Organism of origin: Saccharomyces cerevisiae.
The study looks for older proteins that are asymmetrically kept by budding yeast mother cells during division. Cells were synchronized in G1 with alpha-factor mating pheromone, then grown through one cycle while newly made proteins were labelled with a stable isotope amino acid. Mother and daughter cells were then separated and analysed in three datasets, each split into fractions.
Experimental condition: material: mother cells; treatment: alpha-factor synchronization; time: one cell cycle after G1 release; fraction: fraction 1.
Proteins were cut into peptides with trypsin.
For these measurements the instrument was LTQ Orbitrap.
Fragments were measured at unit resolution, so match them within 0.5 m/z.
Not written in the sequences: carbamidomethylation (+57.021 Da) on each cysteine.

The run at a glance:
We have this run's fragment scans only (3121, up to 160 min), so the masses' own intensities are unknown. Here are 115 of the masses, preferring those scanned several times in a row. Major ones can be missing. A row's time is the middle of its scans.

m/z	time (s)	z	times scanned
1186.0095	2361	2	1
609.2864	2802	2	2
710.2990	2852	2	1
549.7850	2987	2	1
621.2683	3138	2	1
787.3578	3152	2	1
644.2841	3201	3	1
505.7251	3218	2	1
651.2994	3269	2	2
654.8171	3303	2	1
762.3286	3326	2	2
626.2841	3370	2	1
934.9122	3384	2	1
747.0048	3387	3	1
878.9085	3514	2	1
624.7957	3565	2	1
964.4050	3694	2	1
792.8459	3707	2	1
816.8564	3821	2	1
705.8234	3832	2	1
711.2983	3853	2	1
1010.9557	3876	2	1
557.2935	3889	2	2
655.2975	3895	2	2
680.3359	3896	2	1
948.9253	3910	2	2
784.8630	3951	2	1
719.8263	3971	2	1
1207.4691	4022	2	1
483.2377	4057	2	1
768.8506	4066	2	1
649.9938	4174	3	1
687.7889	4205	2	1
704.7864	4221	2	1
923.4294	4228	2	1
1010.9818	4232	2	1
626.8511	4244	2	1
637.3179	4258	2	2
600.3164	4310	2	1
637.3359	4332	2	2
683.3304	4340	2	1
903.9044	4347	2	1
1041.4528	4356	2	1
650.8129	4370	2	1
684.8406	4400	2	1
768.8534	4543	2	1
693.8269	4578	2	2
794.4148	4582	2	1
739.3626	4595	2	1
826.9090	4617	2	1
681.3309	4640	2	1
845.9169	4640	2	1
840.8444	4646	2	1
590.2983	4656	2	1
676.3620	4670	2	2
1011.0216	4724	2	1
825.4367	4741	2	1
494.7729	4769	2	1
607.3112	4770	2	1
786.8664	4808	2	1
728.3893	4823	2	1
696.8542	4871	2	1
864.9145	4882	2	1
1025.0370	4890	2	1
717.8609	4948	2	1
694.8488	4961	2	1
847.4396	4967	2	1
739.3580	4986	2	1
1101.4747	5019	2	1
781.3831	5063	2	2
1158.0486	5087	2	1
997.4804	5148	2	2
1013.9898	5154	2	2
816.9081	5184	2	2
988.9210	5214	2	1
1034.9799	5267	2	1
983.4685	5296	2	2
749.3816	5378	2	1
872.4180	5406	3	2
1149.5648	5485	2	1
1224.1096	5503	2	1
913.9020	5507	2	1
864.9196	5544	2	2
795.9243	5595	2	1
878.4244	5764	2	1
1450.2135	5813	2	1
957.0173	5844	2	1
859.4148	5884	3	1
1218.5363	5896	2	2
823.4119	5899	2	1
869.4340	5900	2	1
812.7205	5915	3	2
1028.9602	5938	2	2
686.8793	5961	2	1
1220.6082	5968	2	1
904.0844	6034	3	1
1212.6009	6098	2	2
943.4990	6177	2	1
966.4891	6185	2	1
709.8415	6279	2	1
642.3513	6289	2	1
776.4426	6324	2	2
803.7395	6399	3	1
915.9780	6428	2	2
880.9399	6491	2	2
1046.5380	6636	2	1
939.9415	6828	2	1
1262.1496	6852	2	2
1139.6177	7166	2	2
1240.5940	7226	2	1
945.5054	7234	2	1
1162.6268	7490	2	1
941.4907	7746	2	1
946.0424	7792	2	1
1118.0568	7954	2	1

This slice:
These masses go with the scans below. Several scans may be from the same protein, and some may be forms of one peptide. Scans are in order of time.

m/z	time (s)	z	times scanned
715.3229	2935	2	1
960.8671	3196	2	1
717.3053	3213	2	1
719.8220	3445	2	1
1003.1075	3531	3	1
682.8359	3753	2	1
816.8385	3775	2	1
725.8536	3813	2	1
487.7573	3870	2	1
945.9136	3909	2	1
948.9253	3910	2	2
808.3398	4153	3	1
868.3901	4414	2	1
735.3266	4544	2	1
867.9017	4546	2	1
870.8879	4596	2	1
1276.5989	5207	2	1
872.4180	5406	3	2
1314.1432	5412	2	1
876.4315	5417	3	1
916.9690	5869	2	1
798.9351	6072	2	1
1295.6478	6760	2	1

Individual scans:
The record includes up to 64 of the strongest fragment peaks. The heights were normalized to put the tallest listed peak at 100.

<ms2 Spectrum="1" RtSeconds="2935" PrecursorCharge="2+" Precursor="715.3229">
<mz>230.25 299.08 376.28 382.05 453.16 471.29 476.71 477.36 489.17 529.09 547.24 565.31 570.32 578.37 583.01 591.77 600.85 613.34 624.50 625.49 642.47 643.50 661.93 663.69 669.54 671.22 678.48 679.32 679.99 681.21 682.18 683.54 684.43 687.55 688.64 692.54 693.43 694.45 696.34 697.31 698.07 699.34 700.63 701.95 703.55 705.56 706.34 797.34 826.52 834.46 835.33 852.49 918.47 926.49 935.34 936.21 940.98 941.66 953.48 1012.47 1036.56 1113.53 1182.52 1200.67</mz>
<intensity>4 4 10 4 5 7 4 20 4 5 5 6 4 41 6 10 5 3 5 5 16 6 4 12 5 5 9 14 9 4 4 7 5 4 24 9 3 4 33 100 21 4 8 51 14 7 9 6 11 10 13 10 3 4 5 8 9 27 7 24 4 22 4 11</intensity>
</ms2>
ID: DNSTADELTTNDK[+6.0201]
Assignment confidence: near certain, 99%
Lower-ranked matches: none close
Fragment ions: y3 (382.05) | y6 (697.31) | y7 (826.52) | y8 (941.66) | y9 (1012.47) | y10 (1113.53) | y11 (1200.67) | y11++ (600.85) | b2 (230.25) | b5 (489.17) | y6-H2O (679.32) | y11-H2O (1182.52) | y11-H2O++ (591.77) | b3-H2O (299.08) | p-H2O++ (706.34)

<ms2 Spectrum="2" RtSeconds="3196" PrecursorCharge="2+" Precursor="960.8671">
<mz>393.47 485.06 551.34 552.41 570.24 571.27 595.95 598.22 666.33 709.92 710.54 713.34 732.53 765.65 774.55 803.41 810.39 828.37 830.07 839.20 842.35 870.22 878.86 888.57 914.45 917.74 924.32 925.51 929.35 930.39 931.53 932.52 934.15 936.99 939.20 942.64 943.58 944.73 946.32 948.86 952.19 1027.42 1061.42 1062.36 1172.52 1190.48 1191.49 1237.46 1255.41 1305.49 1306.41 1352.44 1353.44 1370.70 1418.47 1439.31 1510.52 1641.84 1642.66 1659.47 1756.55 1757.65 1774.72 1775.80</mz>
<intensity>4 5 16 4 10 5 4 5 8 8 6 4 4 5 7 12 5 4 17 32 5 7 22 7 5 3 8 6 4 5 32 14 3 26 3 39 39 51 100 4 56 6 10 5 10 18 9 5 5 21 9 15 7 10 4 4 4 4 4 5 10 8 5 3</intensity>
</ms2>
ID: EDEELDEEEHDSAMDK
Assignment confidence: near certain, 99%
Lower-ranked matches: none close
Fragment ions: y5 (551.34) | y6 (666.33) | y7 (803.41) | y9 (1061.42) | y10 (1190.48) | y10++ (595.95) | y11 (1305.49) | y12++ (709.92) | y13++ (774.55) | y14++ (839.20) | b10 (1255.41) | b11 (1370.70) | y8-H2O (914.45) | y10-H2O (1172.52) | y14-H2O++ (830.07) | b4-H2O (485.06) | b5-H2O (598.22) | b6-H2O (713.34) | b7-H2O (842.35) | b10-H2O (1237.46) | b11-H2O (1352.44) | b13-H2O (1510.52) | b15-H2O (1756.55) | b15-H2O++ (878.86) | p-H2O++ (952.19) | y5 isotope (552.41) | y9 isotope (1062.36) | y10 isotope (1191.49) | y11 isotope (1306.41) | b11-H2O isotope (1353.44) | b15-H2O isotope (1757.65)

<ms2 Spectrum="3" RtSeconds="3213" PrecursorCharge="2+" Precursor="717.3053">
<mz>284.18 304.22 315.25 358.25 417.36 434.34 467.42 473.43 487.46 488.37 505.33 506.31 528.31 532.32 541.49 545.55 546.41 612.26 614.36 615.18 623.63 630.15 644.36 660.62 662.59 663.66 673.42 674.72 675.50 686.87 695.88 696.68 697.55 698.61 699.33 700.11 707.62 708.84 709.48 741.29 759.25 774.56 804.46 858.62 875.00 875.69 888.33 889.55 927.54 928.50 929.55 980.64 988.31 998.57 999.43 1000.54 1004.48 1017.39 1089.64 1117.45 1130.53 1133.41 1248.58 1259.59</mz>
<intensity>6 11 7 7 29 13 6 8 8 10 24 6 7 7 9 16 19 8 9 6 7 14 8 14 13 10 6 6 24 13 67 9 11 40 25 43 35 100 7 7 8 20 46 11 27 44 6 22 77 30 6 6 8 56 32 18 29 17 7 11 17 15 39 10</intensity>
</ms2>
ID: GQDEEAEEEIER
Assignment confidence: near certain, 99%
Lower-ranked matches: none close
Fragment ions: y2 (304.22) | y3 (417.36) | y4 (546.41) | y5 (675.50) | y6 (804.46) | y7 (875.69) | y8 (1004.48) | y10 (1248.58) | b7 (759.25) | b8 (888.33) | b9 (1017.39) | b10 (1130.53) | b11 (1259.59) | y4-H2O (528.31) | b3-NH3 (284.18) | b6-H2O (612.26) | b7-H2O (741.29)

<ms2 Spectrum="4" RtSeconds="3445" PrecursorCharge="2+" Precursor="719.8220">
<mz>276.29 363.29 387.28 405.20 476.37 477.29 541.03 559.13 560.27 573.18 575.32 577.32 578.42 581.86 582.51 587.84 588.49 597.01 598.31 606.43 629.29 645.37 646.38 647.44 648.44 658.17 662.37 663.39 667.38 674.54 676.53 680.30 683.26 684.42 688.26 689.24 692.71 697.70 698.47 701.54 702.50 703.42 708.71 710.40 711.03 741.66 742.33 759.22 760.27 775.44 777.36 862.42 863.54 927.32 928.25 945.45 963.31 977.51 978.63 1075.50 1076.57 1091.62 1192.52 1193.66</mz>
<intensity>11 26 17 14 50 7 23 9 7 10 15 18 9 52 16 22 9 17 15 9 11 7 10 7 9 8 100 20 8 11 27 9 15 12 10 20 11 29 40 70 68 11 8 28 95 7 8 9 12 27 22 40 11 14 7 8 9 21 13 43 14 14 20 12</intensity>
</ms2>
ID: MDTNDSISVAEEK
Assignment confidence: near certain, 99%
Lower-ranked matches: none close
Fragment ions: y2 (276.29) | y3 (405.20) | y4 (476.37) | y5 (575.32) | y6 (662.37) | y7 (775.44) | y8 (862.42) | y9 (977.51) | y10 (1091.62) | y11 (1192.52) | y11++ (597.01) | b5 (577.32) | b7 (777.36) | b9 (963.31) | b5-H2O (559.13) | b7-NH3 (760.27) | b9-H2O (945.45) | p-H2O++ (711.03) | y4 isotope (477.29) | b5 isotope (578.42) | y6 isotope (663.39) | y8 isotope (863.54) | y9 isotope (978.63) | y11 isotope (1193.66)

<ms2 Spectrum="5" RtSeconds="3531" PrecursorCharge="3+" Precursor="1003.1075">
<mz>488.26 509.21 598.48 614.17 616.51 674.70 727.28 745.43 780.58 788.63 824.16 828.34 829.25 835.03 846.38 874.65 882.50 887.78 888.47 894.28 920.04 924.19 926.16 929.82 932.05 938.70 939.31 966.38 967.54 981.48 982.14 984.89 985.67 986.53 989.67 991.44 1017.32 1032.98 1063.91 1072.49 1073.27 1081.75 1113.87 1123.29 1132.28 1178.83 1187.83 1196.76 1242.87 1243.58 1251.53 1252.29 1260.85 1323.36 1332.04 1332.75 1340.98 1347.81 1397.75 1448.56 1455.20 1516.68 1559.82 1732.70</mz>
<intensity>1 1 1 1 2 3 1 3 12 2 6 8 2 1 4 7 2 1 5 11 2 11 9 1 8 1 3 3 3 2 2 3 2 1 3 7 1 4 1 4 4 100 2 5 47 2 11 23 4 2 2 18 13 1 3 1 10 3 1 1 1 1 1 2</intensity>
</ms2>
ID: VDLCQETPSTETSPDSNEGGDEEQKVR
Assignment confidence: near certain, 99%
Lower-ranked matches: none close
Fragment ions: y12 (1347.81) | y12++ (674.70) | y14++ (780.58) | y15++ (824.16) | y17++ (939.31) | y18++ (989.67) | y20++ (1081.75) | y21++ (1132.28) | y22++ (1196.76) | y24++ (1340.98) | y24+++ (894.28) | b6 (745.43) | b7 (846.38) | y21-H2O++ (1123.29) | y22-H2O++ (1187.83) | y25-H2O+++ (926.16)

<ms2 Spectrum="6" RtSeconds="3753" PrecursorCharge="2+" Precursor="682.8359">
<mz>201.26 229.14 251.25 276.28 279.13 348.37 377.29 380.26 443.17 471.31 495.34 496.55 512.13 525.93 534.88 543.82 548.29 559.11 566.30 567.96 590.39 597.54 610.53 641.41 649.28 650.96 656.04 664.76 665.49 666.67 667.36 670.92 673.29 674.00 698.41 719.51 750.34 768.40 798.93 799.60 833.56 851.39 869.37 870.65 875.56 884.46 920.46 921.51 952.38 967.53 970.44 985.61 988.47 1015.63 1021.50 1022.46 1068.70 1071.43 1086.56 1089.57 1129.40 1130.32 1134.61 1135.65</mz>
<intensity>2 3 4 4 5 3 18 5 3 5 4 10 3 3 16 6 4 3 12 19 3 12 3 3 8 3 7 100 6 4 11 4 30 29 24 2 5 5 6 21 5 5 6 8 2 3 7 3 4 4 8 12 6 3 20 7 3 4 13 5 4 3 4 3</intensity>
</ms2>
ID: DYTDATTTLTTR[+6.0201]
Assignment confidence: near certain, 99%
Lower-ranked matches: none close
Fragment ions: y4 (496.55) | y5 (597.54) | y6 (698.41) | y7 (799.60) | y8 (870.65) | y9 (985.61) | y10 (1086.56) | b2 (279.13) | b3 (380.26) | b4 (495.34) | b5 (566.30) | b6 (667.36) | b7 (768.40) | b8 (869.37) | y9-H2O (967.53) | y10-H2O (1068.70) | y10-H2O++ (534.88) | b5-H2O (548.29) | b6-H2O (649.28) | b7-H2O (750.34) | b8-H2O (851.39) | a2 (251.25) | p-H2O++ (674.00)

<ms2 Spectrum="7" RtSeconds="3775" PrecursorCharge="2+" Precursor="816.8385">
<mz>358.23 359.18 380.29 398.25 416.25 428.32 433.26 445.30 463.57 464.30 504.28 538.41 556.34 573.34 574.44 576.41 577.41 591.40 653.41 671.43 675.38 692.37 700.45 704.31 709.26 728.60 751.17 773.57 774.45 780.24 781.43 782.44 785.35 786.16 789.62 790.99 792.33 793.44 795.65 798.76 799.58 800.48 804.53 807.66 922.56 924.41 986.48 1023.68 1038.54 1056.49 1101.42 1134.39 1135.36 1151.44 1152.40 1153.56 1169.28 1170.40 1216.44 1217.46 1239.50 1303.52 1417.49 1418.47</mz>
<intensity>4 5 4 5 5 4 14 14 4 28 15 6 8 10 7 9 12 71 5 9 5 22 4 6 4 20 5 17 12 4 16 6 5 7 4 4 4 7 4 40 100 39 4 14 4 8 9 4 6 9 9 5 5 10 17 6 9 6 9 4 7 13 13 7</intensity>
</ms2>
ID: NTNSDDYMDISETK
Assignment confidence: near certain, 99%
Lower-ranked matches: none close
Fragment ions: y4 (464.30) | y5 (577.41) | y6 (692.37) | y8 (986.48) | y9 (1101.42) | y10 (1216.44) | y11 (1303.52) | y12 (1417.49) | b9 (1056.49) | b10 (1169.28) | y3-H2O (359.18) | y6-NH3 (675.38) | b7-H2O (792.33) | b8-NH3 (924.41) | b9-H2O (1038.54) | b10-H2O (1151.44) | b10-NH3 (1152.40) | b11-NH3 (1239.50) | a5 (504.28) | p-H2O++ (807.66) | b10-NH3 isotope (1153.56) | b10 isotope (1170.40) | y10 isotope (1217.46) | y12 isotope (1418.47)

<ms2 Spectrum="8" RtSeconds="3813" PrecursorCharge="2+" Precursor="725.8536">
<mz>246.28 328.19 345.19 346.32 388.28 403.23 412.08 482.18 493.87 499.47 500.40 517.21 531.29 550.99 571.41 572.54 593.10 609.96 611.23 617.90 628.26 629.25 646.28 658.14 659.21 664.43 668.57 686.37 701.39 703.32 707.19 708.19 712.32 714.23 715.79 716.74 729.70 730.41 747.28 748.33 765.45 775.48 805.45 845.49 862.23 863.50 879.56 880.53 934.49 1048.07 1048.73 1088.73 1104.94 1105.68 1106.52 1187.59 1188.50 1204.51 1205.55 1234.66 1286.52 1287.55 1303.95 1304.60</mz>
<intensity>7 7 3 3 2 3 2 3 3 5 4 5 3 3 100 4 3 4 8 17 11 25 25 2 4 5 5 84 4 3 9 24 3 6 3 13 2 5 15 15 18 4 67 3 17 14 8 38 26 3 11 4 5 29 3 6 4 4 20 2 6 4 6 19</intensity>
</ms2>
ID: DTEGNELDPEVVK[+6.0201]
Assignment confidence: near certain, 99%
Lower-ranked matches: none close
Fragment ions: y7 (805.45) | y8 (934.49) | y9 (1048.73) | y10 (1105.68) | y11 (1234.66) | y11++ (617.90) | y12++ (668.57) | b4 (403.23) | b5 (517.21) | b6 (646.28) | y10-NH3 (1088.73) | b3-H2O (328.19) | b6-H2O (628.26) | b6-NH3 (629.25) | p-H2O++ (716.74) | y10 isotope (1106.52)

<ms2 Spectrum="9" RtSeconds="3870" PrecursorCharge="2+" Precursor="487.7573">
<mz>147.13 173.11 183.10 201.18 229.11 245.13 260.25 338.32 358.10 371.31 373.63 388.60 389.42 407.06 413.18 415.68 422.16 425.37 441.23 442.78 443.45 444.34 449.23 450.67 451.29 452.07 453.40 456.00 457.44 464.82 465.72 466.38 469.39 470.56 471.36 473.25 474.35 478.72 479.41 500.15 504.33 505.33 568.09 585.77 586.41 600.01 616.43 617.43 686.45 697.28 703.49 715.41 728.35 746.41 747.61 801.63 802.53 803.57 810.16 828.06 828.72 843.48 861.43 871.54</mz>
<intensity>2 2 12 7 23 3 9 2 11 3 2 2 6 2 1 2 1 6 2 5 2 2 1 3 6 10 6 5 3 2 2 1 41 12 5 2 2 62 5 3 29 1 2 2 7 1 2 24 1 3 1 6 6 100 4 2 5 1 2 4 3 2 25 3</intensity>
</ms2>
ID: LDELDEIK
Assignment confidence: toss-up, 60%
Lower-ranked matches: IDELDELK - long shot, 35%
Leucine and isoleucine cannot be told apart here.
Fragment ions (best match): y1 (147.13) | y2 (260.25) | y3 (389.42) | y4 (504.33) | y5 (617.43) | y6 (746.41) | y7 (861.43) | b2 (229.11) | b3 (358.10) | b5 (586.41) | b6 (715.41) | y3-H2O (371.31) | y6-H2O (728.35) | b4-H2O (453.40) | b6-H2O (697.28) | a2 (201.18) | p-H2O++ (478.72) | y4 isotope (505.33) | y6 isotope (747.61)

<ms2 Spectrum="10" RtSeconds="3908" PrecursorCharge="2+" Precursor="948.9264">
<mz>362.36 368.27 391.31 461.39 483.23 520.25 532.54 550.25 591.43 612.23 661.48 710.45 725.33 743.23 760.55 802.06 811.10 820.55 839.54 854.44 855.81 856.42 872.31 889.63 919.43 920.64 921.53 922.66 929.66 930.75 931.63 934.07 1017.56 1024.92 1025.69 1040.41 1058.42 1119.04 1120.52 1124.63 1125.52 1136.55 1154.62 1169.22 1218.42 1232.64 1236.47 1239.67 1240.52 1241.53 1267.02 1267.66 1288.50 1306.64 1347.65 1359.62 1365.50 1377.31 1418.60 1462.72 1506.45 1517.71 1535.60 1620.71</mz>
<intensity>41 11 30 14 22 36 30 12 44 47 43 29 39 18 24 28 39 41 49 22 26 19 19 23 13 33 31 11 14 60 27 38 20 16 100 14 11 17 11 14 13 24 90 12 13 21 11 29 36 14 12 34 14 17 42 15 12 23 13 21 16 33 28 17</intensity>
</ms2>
ID: EQQDEIEGEELAESER[+6.0201]
Assignment confidence: very likely, 90%
Lower-ranked matches: none close
Fragment ions: y6 (710.45) | y7 (839.54) | y9 (1025.69) | y10 (1154.62) | y11 (1267.66) | y14++ (820.55) | b7 (872.31) | b9 (1058.42) | y10-H2O (1136.55) | b3-H2O (368.27) | b4-H2O (483.23) | b5-H2O (612.23) | b6-H2O (725.33) | b7-H2O (854.44) | b9-H2O (1040.41)

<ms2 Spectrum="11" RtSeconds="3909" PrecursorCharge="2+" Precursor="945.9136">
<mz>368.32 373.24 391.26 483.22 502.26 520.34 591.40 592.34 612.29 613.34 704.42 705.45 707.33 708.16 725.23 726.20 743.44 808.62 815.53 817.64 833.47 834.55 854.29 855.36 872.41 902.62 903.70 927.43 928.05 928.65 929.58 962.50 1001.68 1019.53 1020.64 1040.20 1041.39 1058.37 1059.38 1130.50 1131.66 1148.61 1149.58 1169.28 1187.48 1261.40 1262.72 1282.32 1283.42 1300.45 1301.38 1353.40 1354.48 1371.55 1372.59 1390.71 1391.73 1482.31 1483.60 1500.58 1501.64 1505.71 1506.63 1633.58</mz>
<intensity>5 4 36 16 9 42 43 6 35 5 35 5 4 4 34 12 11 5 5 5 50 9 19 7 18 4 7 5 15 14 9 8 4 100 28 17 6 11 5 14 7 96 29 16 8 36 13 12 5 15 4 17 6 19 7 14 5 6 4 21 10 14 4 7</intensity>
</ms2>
Against scan 10, the neutral mass is about 6.03 Da lighter. Shared peaks include scan 10's b7 and b9. Moved by the same mass, divided by the ion's charge: scan 10's y6 to 704.42, y7 to 833.47, y9 to 1019.53, y10 to 1148.61, y14++ to 817.64.
ID: EQQDEIEGEELAESER
Assignment confidence: near certain, 99%
Lower-ranked matches: none close
Fragment ions: y3 (391.26) | y4 (520.34) | y5 (591.40) | y6 (704.42) | y7 (833.47) | y8 (962.50) | y9 (1019.53) | y10 (1148.61) | y12 (1390.71) | y13 (1505.71) | y14++ (817.64) | b6 (743.44) | b7 (872.41) | b9 (1058.37) | b10 (1187.48) | b12 (1371.55) | b13 (1500.58) | y3-H2O (373.24) | y4-H2O (502.26) | y7-H2O (815.53) | y10-H2O (1130.50) | b3-H2O (368.32) | b4-H2O (483.22) | b5-H2O (612.29) | b6-H2O (725.23) | b7-H2O (854.29) | b13-NH3 (1483.60) | y5 isotope (592.34) | y6 isotope (705.45) | b6-H2O isotope (726.20) | y7 isotope (834.55) | y9 isotope (1020.64) | b9 isotope (1059.38) | y10-H2O isotope (1131.66) | y10 isotope (1149.58) | y12 isotope (1391.73) | b13 isotope (1501.64) | y13 isotope (1506.63)

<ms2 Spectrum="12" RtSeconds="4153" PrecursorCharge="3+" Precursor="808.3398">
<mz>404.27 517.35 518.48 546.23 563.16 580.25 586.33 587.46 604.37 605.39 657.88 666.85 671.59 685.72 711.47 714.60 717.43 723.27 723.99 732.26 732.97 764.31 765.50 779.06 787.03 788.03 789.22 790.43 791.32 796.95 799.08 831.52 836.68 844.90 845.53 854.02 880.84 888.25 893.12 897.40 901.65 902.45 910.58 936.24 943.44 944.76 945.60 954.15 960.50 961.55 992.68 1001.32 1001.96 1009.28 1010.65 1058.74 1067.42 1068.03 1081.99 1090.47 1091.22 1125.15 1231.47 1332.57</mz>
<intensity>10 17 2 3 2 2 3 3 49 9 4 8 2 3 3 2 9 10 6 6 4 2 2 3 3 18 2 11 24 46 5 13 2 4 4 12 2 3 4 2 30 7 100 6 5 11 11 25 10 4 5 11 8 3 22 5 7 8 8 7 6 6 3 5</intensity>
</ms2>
ID: DQYEQDHEDATMENLSLNDR
Assignment confidence: near certain, 99%
Lower-ranked matches: none close
Fragment ions: y3 (404.27) | y4 (517.35) | y5 (604.37) | y6 (717.43) | y7 (831.52) | y8 (960.50) | y16++ (944.76) | y18++ (1090.47) | b10 (1231.47) | b11 (1332.57) | b11++ (666.85) | b12++ (732.26) | b13++ (796.95) | b14++ (854.02) | b15++ (910.58) | b16++ (954.15) | b17++ (1010.65) | b18++ (1067.42) | b19++ (1125.15) | y5-H2O (586.33) | b12-H2O++ (723.27) | b13-H2O++ (788.03) | b15-H2O++ (901.65) | y4 isotope (518.48) | y5 isotope (605.39) | y8 isotope (961.55)

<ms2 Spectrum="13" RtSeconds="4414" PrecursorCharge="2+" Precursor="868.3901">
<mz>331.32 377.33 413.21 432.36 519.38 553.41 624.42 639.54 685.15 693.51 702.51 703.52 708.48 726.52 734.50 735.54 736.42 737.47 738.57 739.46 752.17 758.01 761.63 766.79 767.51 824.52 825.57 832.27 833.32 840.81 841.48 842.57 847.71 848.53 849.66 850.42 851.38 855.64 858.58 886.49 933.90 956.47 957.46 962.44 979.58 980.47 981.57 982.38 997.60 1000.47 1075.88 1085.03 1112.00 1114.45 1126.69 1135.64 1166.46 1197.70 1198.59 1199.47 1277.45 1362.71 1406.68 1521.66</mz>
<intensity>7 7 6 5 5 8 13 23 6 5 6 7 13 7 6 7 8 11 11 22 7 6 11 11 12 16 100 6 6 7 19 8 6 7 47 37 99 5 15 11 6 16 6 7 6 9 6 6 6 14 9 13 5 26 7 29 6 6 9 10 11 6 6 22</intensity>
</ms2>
ID: TIDEYNNFDAGDLDK[+6.0201]
Assignment confidence: near certain, 99%
Lower-ranked matches: none close
Fragment ions: y5 (553.41) | y6 (624.42) | y7 (739.46) | y8 (886.49) | y9 (1000.47) | y10 (1114.45) | y11++ (639.54) | y12 (1406.68) | y13 (1521.66) | y13++ (761.63) | b6 (736.42) | b8 (997.60) | b8-H2O (979.58) | b8-NH3 (980.47) | b10-NH3 (1166.46) | a6 (708.48) | b8-NH3 isotope (981.57)

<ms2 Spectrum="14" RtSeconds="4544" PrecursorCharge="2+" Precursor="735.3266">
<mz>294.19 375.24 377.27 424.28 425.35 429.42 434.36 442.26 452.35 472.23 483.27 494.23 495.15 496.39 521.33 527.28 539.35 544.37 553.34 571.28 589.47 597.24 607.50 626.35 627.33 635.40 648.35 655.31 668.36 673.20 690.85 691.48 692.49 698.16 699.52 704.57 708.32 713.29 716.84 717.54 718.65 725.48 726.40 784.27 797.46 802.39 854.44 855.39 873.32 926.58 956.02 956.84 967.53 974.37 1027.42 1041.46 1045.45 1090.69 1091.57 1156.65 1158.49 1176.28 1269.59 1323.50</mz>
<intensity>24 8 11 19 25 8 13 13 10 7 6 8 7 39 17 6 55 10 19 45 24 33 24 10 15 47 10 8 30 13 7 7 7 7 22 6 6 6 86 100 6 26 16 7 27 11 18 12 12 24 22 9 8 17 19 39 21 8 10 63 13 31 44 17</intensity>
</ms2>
ID: AEIDDEEATAMFK
Assignment confidence: near certain, 99%
Lower-ranked matches: none close
Fragment ions: y2 (294.19) | y3 (425.35) | y4 (496.39) | y5 (597.24) | y6 (668.36) | y7 (797.46) | y8 (926.58) | y9 (1041.46) | y9++ (521.33) | y10 (1156.65) | y11 (1269.59) | y11++ (635.40) | b4 (429.42) | b5 (544.37) | b6 (673.20) | b7 (802.39) | b8 (873.32) | b9 (974.37) | b10 (1045.45) | b11 (1176.28) | b12 (1323.50) | y12-H2O++ (690.85) | b5-NH3 (527.28) | b6-H2O (655.31) | b7-H2O (784.27) | b10-H2O (1027.42) | b11-H2O (1158.49)

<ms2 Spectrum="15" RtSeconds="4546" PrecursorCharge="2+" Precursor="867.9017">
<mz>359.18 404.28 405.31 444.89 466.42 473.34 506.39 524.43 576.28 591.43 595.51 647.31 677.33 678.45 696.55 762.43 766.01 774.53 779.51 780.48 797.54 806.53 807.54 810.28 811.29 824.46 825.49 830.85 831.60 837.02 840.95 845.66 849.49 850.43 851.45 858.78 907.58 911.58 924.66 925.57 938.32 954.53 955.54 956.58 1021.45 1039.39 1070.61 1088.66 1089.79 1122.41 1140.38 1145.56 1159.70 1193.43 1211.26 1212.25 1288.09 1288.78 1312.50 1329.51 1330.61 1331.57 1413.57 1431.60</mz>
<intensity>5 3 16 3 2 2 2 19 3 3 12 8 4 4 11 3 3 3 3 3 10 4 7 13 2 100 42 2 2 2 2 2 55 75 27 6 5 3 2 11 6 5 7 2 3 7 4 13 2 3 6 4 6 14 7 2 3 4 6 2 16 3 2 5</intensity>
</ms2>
ID: DAMEEAYQTTALTER[+6.0201]
Assignment confidence: near certain, 99%
Lower-ranked matches: none close
Fragment ions: y4 (524.43) | y5 (595.51) | y6 (696.55) | y7 (797.54) | y8 (925.57) | y9 (1088.66) | y10 (1159.70) | y11 (1288.78) | b5 (576.28) | b6 (647.31) | b7 (810.28) | b8 (938.32) | b9 (1039.39) | b10 (1140.38) | y4-H2O (506.39) | y7-H2O (779.51) | y7-NH3 (780.48) | y8-H2O (907.58) | y9-H2O (1070.61) | b9-H2O (1021.45) | b10-H2O (1122.41) | b11-H2O (1193.43) | b7 isotope (811.29) | y9 isotope (1089.79)

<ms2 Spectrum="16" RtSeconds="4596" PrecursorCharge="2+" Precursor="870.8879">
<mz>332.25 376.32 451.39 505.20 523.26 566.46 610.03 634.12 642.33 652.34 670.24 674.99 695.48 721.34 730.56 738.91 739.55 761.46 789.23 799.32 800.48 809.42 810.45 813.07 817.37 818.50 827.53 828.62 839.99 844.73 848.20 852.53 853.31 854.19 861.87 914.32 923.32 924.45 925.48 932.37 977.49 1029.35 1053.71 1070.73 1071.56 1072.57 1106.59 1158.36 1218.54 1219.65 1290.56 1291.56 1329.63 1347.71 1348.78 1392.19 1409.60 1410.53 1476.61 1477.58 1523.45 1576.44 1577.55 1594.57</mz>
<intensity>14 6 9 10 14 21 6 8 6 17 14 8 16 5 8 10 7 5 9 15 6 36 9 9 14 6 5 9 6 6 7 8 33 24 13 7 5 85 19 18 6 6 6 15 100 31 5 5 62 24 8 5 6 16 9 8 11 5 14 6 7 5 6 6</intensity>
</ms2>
ID: YTEEFFDNEDLNAK[+6.0201]
Assignment confidence: near certain, 99%
Lower-ranked matches: none close
Fragment ions: y4 (451.39) | y5 (566.46) | y6 (695.48) | y7 (809.42) | y8 (924.45) | y9 (1071.56) | y10 (1218.54) | y10++ (610.03) | y11 (1347.71) | y12 (1476.61) | y12++ (738.91) | b4 (523.26) | b5 (670.24) | b6 (817.37) | b7 (932.37) | b10 (1290.56) | y11-H2O (1329.63) | b3-H2O (376.32) | b4-H2O (505.20) | b5-H2O (652.34) | b6-H2O (799.32) | b7-H2O (914.32) | b8-NH3 (1029.35) | b9-NH3 (1158.36) | a5 (642.33) | a6 or y13++ (789.23) | p-H2O++ (861.87) | b6-H2O isotope (800.48) | y7 isotope (810.45) | b6 isotope (818.50) | y8 isotope (925.48) | y9 isotope (1072.57) | y10 isotope (1219.65) | b10 isotope (1291.56) | y11 isotope (1348.78) | y12 isotope (1477.58)

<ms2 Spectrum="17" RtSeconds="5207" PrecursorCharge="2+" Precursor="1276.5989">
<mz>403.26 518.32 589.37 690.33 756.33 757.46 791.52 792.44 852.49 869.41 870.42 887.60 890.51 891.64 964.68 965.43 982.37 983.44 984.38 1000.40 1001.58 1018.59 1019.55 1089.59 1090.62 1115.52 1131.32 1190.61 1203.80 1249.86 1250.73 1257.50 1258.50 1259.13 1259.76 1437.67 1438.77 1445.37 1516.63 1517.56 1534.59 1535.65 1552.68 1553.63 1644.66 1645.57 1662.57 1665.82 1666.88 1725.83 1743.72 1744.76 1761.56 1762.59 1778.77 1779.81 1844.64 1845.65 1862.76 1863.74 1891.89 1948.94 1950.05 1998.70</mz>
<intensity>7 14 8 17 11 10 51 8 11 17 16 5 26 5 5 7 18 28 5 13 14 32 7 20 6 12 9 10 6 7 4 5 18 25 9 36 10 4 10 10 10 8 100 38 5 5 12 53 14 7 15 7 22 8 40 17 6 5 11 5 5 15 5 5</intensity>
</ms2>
ID: SWDNTGLLIDCSTAQVTTADANAK
Assignment confidence: near certain, 99%
Lower-ranked matches: none close
Fragment ions: y4 (403.26) | y5 (518.32) | y6 (589.37) | y7 (690.33) | y8 (791.52) | y9 (890.51) | y10 (1018.59) | y11 (1089.59) | y12 (1190.61) | y14 (1437.67) | y15 (1552.68) | y16 (1665.82) | y17 (1778.77) | y18 (1891.89) | y19 (1948.94) | b8 (887.60) | b9 (1000.40) | b10 (1115.52) | b14 (1534.59) | b15 (1662.57) | b16 (1761.56) | b17 (1862.76) | y10-NH3 (1001.58) | y13-H2O (1259.76) | y22-H2O++ (1131.32) | b7-H2O (756.33) | b8-H2O (869.41) | b9-H2O (982.37) | b9-NH3 (983.44) | b11-H2O (1257.50) | b11-NH3 (1258.50) | b14-H2O (1516.63) | b15-H2O (1644.66) | b16-H2O (1743.72) | y8 isotope (792.44) | y9 isotope (891.64) | b9-NH3 isotope (984.38) | y10 isotope (1019.55) | y11 isotope (1090.62) | y14 isotope (1438.77) | b14-H2O isotope (1517.56) | y15 isotope (1553.63) | y16 isotope (1666.88) | b16 isotope (1762.59) | y17 isotope (1779.81) | b17 isotope (1863.74) | y19 isotope (1950.05)

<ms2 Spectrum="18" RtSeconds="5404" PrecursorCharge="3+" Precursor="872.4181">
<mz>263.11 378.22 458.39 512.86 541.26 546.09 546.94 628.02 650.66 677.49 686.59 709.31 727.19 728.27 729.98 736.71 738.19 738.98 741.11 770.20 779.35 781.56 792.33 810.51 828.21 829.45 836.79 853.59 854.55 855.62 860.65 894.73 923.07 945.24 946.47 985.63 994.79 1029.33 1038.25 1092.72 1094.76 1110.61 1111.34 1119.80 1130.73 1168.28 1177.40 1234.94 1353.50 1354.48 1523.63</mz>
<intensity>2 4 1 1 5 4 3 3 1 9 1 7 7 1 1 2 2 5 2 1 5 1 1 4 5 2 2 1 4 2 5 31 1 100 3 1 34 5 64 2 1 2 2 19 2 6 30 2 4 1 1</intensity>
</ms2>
ID: DFDYSVTPEEGALVPEKDDTFLK
Assignment confidence: very likely, 90%
Lower-ranked matches: none close
Fragment ions: y16++ (894.73) | y17++ (945.24) | y18++ (994.79) | y19++ (1038.25) | y20++ (1119.80) | y21++ (1177.40) | b3 (378.22) | b4 (541.26) | b5 (628.02) | b6 (727.19) | b7 (828.21) | b14 (1523.63) | y15-H2O++ (836.79) | y20-H2O++ (1110.61) | b6-H2O (709.31) | b6 isotope (728.27)

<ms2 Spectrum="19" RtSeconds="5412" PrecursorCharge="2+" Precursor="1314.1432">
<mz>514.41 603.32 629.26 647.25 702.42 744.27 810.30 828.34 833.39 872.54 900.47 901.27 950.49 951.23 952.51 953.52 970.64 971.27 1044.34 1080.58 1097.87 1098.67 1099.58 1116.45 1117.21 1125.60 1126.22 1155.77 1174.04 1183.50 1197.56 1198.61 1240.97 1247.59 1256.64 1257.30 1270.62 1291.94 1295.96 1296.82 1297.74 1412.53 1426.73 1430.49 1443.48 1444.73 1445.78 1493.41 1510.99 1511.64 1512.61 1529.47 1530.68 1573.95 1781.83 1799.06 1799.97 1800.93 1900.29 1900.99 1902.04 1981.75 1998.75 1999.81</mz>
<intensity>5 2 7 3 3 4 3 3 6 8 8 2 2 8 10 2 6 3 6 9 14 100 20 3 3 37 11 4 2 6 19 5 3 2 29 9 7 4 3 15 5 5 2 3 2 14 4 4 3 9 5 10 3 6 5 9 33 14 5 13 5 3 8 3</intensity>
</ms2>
Against scan 18, this peptide measures about 12.04 Da heavier. Shared peaks include that scan's b7. Shifted by that mass, divided by the ion's charge: that scan's y16++ to 900.47, y17++ to 951.23, y20++ to 1125.60.
ID: DFDYSVTPEEGALVPEK[+6.0201]DDTFLK[+6.0201]
Assignment confidence: near certain, 99%
Lower-ranked matches: none close
Fragment ions: y4 (514.41) | y5 (629.26) | y6 (744.27) | y13 (1444.73) | y14 (1573.95) | y16 (1799.97) | y16++ (900.47) | y17 (1900.99) | y17++ (951.23) | y20++ (1125.60) | y22++ (1256.64) | b7 (828.34) | b10 (1183.50) | b18 (1998.75) | y13-H2O (1426.73) | y16-H2O (1781.83) | b7-H2O (810.30) | b18-NH3 (1981.75) | y13 isotope (1445.78) | y16 isotope (1800.93) | y17 isotope (1902.04) | b18 isotope (1999.81)

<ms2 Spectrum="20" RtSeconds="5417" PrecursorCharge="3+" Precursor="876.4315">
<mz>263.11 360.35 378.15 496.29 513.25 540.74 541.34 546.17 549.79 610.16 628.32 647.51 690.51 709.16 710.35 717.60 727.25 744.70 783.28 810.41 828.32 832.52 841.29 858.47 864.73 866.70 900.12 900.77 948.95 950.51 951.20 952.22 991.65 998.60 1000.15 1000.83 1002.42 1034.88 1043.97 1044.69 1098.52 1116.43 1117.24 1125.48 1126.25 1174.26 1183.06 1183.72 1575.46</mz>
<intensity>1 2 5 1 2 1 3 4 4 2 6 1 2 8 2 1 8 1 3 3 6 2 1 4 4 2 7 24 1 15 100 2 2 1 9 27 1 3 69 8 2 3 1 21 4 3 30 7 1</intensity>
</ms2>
Same neutral mass as scan 19, in a different charge state and at about the same time. The peaks in common include that scan's b7, y16++, y17++ and y20++.
ID: DFDYSVTPEEGALVPEK[+6.0201]DDTFLK[+6.0201]
Assignment confidence: very likely, 90%
Lower-ranked matches: none close
Fragment ions: y16++ (900.77) | y17++ (951.20) | y18++ (1000.83) | y19++ (1043.97) | y20++ (1125.48) | y21++ (1183.06) | b2 (263.11) | b3 (378.15) | b4 (541.34) | b5 (628.32) | b6 (727.25) | b7 (828.32) | b18++ (1000.15) | y21-H2O++ (1174.26) | b5-H2O (610.16) | b6-H2O (709.16) | b7-H2O (810.41) | b6-H2O isotope (710.35)

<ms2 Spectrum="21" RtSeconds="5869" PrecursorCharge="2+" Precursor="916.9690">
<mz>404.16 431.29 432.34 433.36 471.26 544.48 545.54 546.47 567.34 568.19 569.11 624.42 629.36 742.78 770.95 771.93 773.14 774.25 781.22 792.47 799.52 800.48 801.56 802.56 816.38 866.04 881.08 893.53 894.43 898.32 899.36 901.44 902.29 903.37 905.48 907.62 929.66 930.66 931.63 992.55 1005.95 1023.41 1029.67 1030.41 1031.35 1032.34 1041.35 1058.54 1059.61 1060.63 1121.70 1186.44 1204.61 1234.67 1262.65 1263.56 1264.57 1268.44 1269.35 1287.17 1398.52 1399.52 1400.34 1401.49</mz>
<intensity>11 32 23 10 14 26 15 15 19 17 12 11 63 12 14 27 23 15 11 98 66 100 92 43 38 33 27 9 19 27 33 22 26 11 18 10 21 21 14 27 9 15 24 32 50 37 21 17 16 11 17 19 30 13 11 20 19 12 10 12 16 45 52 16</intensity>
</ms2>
ID: QELEVLESIYPDELR
Assignment confidence: very likely, 90%
Lower-ranked matches: none close
Fragment ions: y5 (629.36) | y6 (792.47) | y7 (905.48) | y8 (992.55) | y9 (1121.70) | y10 (1234.67) | b10 (1204.61)

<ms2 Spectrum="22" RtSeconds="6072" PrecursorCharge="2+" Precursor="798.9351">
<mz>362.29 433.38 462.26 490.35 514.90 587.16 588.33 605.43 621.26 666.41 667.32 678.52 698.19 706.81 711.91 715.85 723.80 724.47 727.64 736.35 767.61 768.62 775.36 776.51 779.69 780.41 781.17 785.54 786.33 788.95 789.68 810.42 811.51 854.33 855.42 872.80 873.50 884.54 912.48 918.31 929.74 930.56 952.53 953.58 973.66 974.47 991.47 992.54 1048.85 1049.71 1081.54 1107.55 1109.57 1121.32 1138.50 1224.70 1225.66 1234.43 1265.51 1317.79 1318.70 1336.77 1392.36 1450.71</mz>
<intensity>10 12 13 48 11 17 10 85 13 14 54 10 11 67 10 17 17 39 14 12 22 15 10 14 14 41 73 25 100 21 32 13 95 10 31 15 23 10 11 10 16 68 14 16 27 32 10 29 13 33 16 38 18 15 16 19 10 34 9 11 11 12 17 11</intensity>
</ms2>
ID: no reliable match

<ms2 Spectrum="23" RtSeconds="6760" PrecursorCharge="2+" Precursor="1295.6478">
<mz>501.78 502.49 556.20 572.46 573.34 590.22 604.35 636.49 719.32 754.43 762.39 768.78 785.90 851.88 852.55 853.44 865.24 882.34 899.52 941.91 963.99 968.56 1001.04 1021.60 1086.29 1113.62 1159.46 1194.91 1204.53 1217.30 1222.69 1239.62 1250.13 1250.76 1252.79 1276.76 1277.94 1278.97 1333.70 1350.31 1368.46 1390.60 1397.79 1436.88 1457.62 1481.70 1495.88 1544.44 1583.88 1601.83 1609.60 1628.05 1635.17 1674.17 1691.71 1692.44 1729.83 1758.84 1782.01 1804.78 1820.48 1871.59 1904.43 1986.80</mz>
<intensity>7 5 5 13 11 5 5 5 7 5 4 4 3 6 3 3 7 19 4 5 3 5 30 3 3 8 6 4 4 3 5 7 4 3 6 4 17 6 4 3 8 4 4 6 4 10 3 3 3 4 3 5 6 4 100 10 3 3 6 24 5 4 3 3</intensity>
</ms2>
ID: QENFAPVLPIIEYEDLDETINK
Assignment confidence: very likely, 90%
Lower-ranked matches: none close
Fragment ions: y5 (604.35) | y6 (719.32) | y10 (1239.62) | y11 (1368.46) | y12 (1481.70) | y14 (1691.71) | y15 (1804.78) | y17++ (1001.04) | b5 (590.22) | b8 (899.52) | b11 (1222.69) | b15 (1758.84) | b17 (1986.80) | b5-H2O (572.46) | b8-NH3 (882.34) | b11-H2O (1204.53) | b12-H2O (1333.70) | a9 (968.56)

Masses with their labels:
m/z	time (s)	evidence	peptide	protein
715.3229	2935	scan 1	DNSTADELTTNDK[+6.0201]	RRP1
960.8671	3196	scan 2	EDEELDEEEHDSAMDK	MPP10
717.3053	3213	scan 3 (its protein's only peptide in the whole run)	GQDEEAEEEIER	YJL049W (rests on one peptide)
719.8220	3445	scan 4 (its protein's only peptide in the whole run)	MDTNDSISVAEEK	TAO3 (rests on one peptide)
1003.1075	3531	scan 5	VDLCQETPSTETSPDSNEGGDEEQKVR	YPT52
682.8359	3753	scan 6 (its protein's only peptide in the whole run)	DYTDATTTLTTR[+6.0201]	MCM3 (rests on one peptide)
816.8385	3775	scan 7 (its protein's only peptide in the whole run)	NTNSDDYMDISETK	REF2 (rests on one peptide)
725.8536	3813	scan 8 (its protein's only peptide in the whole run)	DTEGNELDPEVVK[+6.0201]	PMT1 (rests on one peptide)
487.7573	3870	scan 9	LDELDEIK (I or L uncertain)	FRS2 (or a close relative)
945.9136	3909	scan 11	EQQDEIEGEELAESER	ENP1
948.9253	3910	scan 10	EQQDEIEGEELAESER[+6.0201]	ENP1
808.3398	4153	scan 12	DQYEQDHEDATMENLSLNDR	CDC37
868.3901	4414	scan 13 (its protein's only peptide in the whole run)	TIDEYNNFDAGDLDK[+6.0201]	RRP9 (rests on one peptide)
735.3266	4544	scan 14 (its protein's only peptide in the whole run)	AEIDDEEATAMFK	IES1 (rests on one peptide)
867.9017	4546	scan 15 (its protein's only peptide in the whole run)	DAMEEAYQTTALTER[+6.0201]	TY3B-G (or a close relative) (rests on one peptide)
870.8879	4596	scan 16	YTEEFFDNEDLNAK[+6.0201]	MNN2
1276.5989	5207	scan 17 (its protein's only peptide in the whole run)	SWDNTGLLIDCSTAQVTTADANAK	NIF3 (rests on one peptide)
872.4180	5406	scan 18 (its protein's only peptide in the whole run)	DFDYSVTPEEGALVPEKDDTFLK	KES1 (rests on one peptide)
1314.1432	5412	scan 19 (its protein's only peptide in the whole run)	DFDYSVTPEEGALVPEK[+6.0201]DDTFLK[+6.0201]	KES1 (rests on one peptide)
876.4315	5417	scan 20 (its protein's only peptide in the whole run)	DFDYSVTPEEGALVPEK[+6.0201]DDTFLK[+6.0201]	KES1 (rests on one peptide)
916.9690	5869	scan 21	QELEVLESIYPDELR	GIR2
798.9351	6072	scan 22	unknown	-
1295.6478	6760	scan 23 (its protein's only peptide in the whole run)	QENFAPVLPIIEYEDLDETINK	HFD1 (rests on one peptide)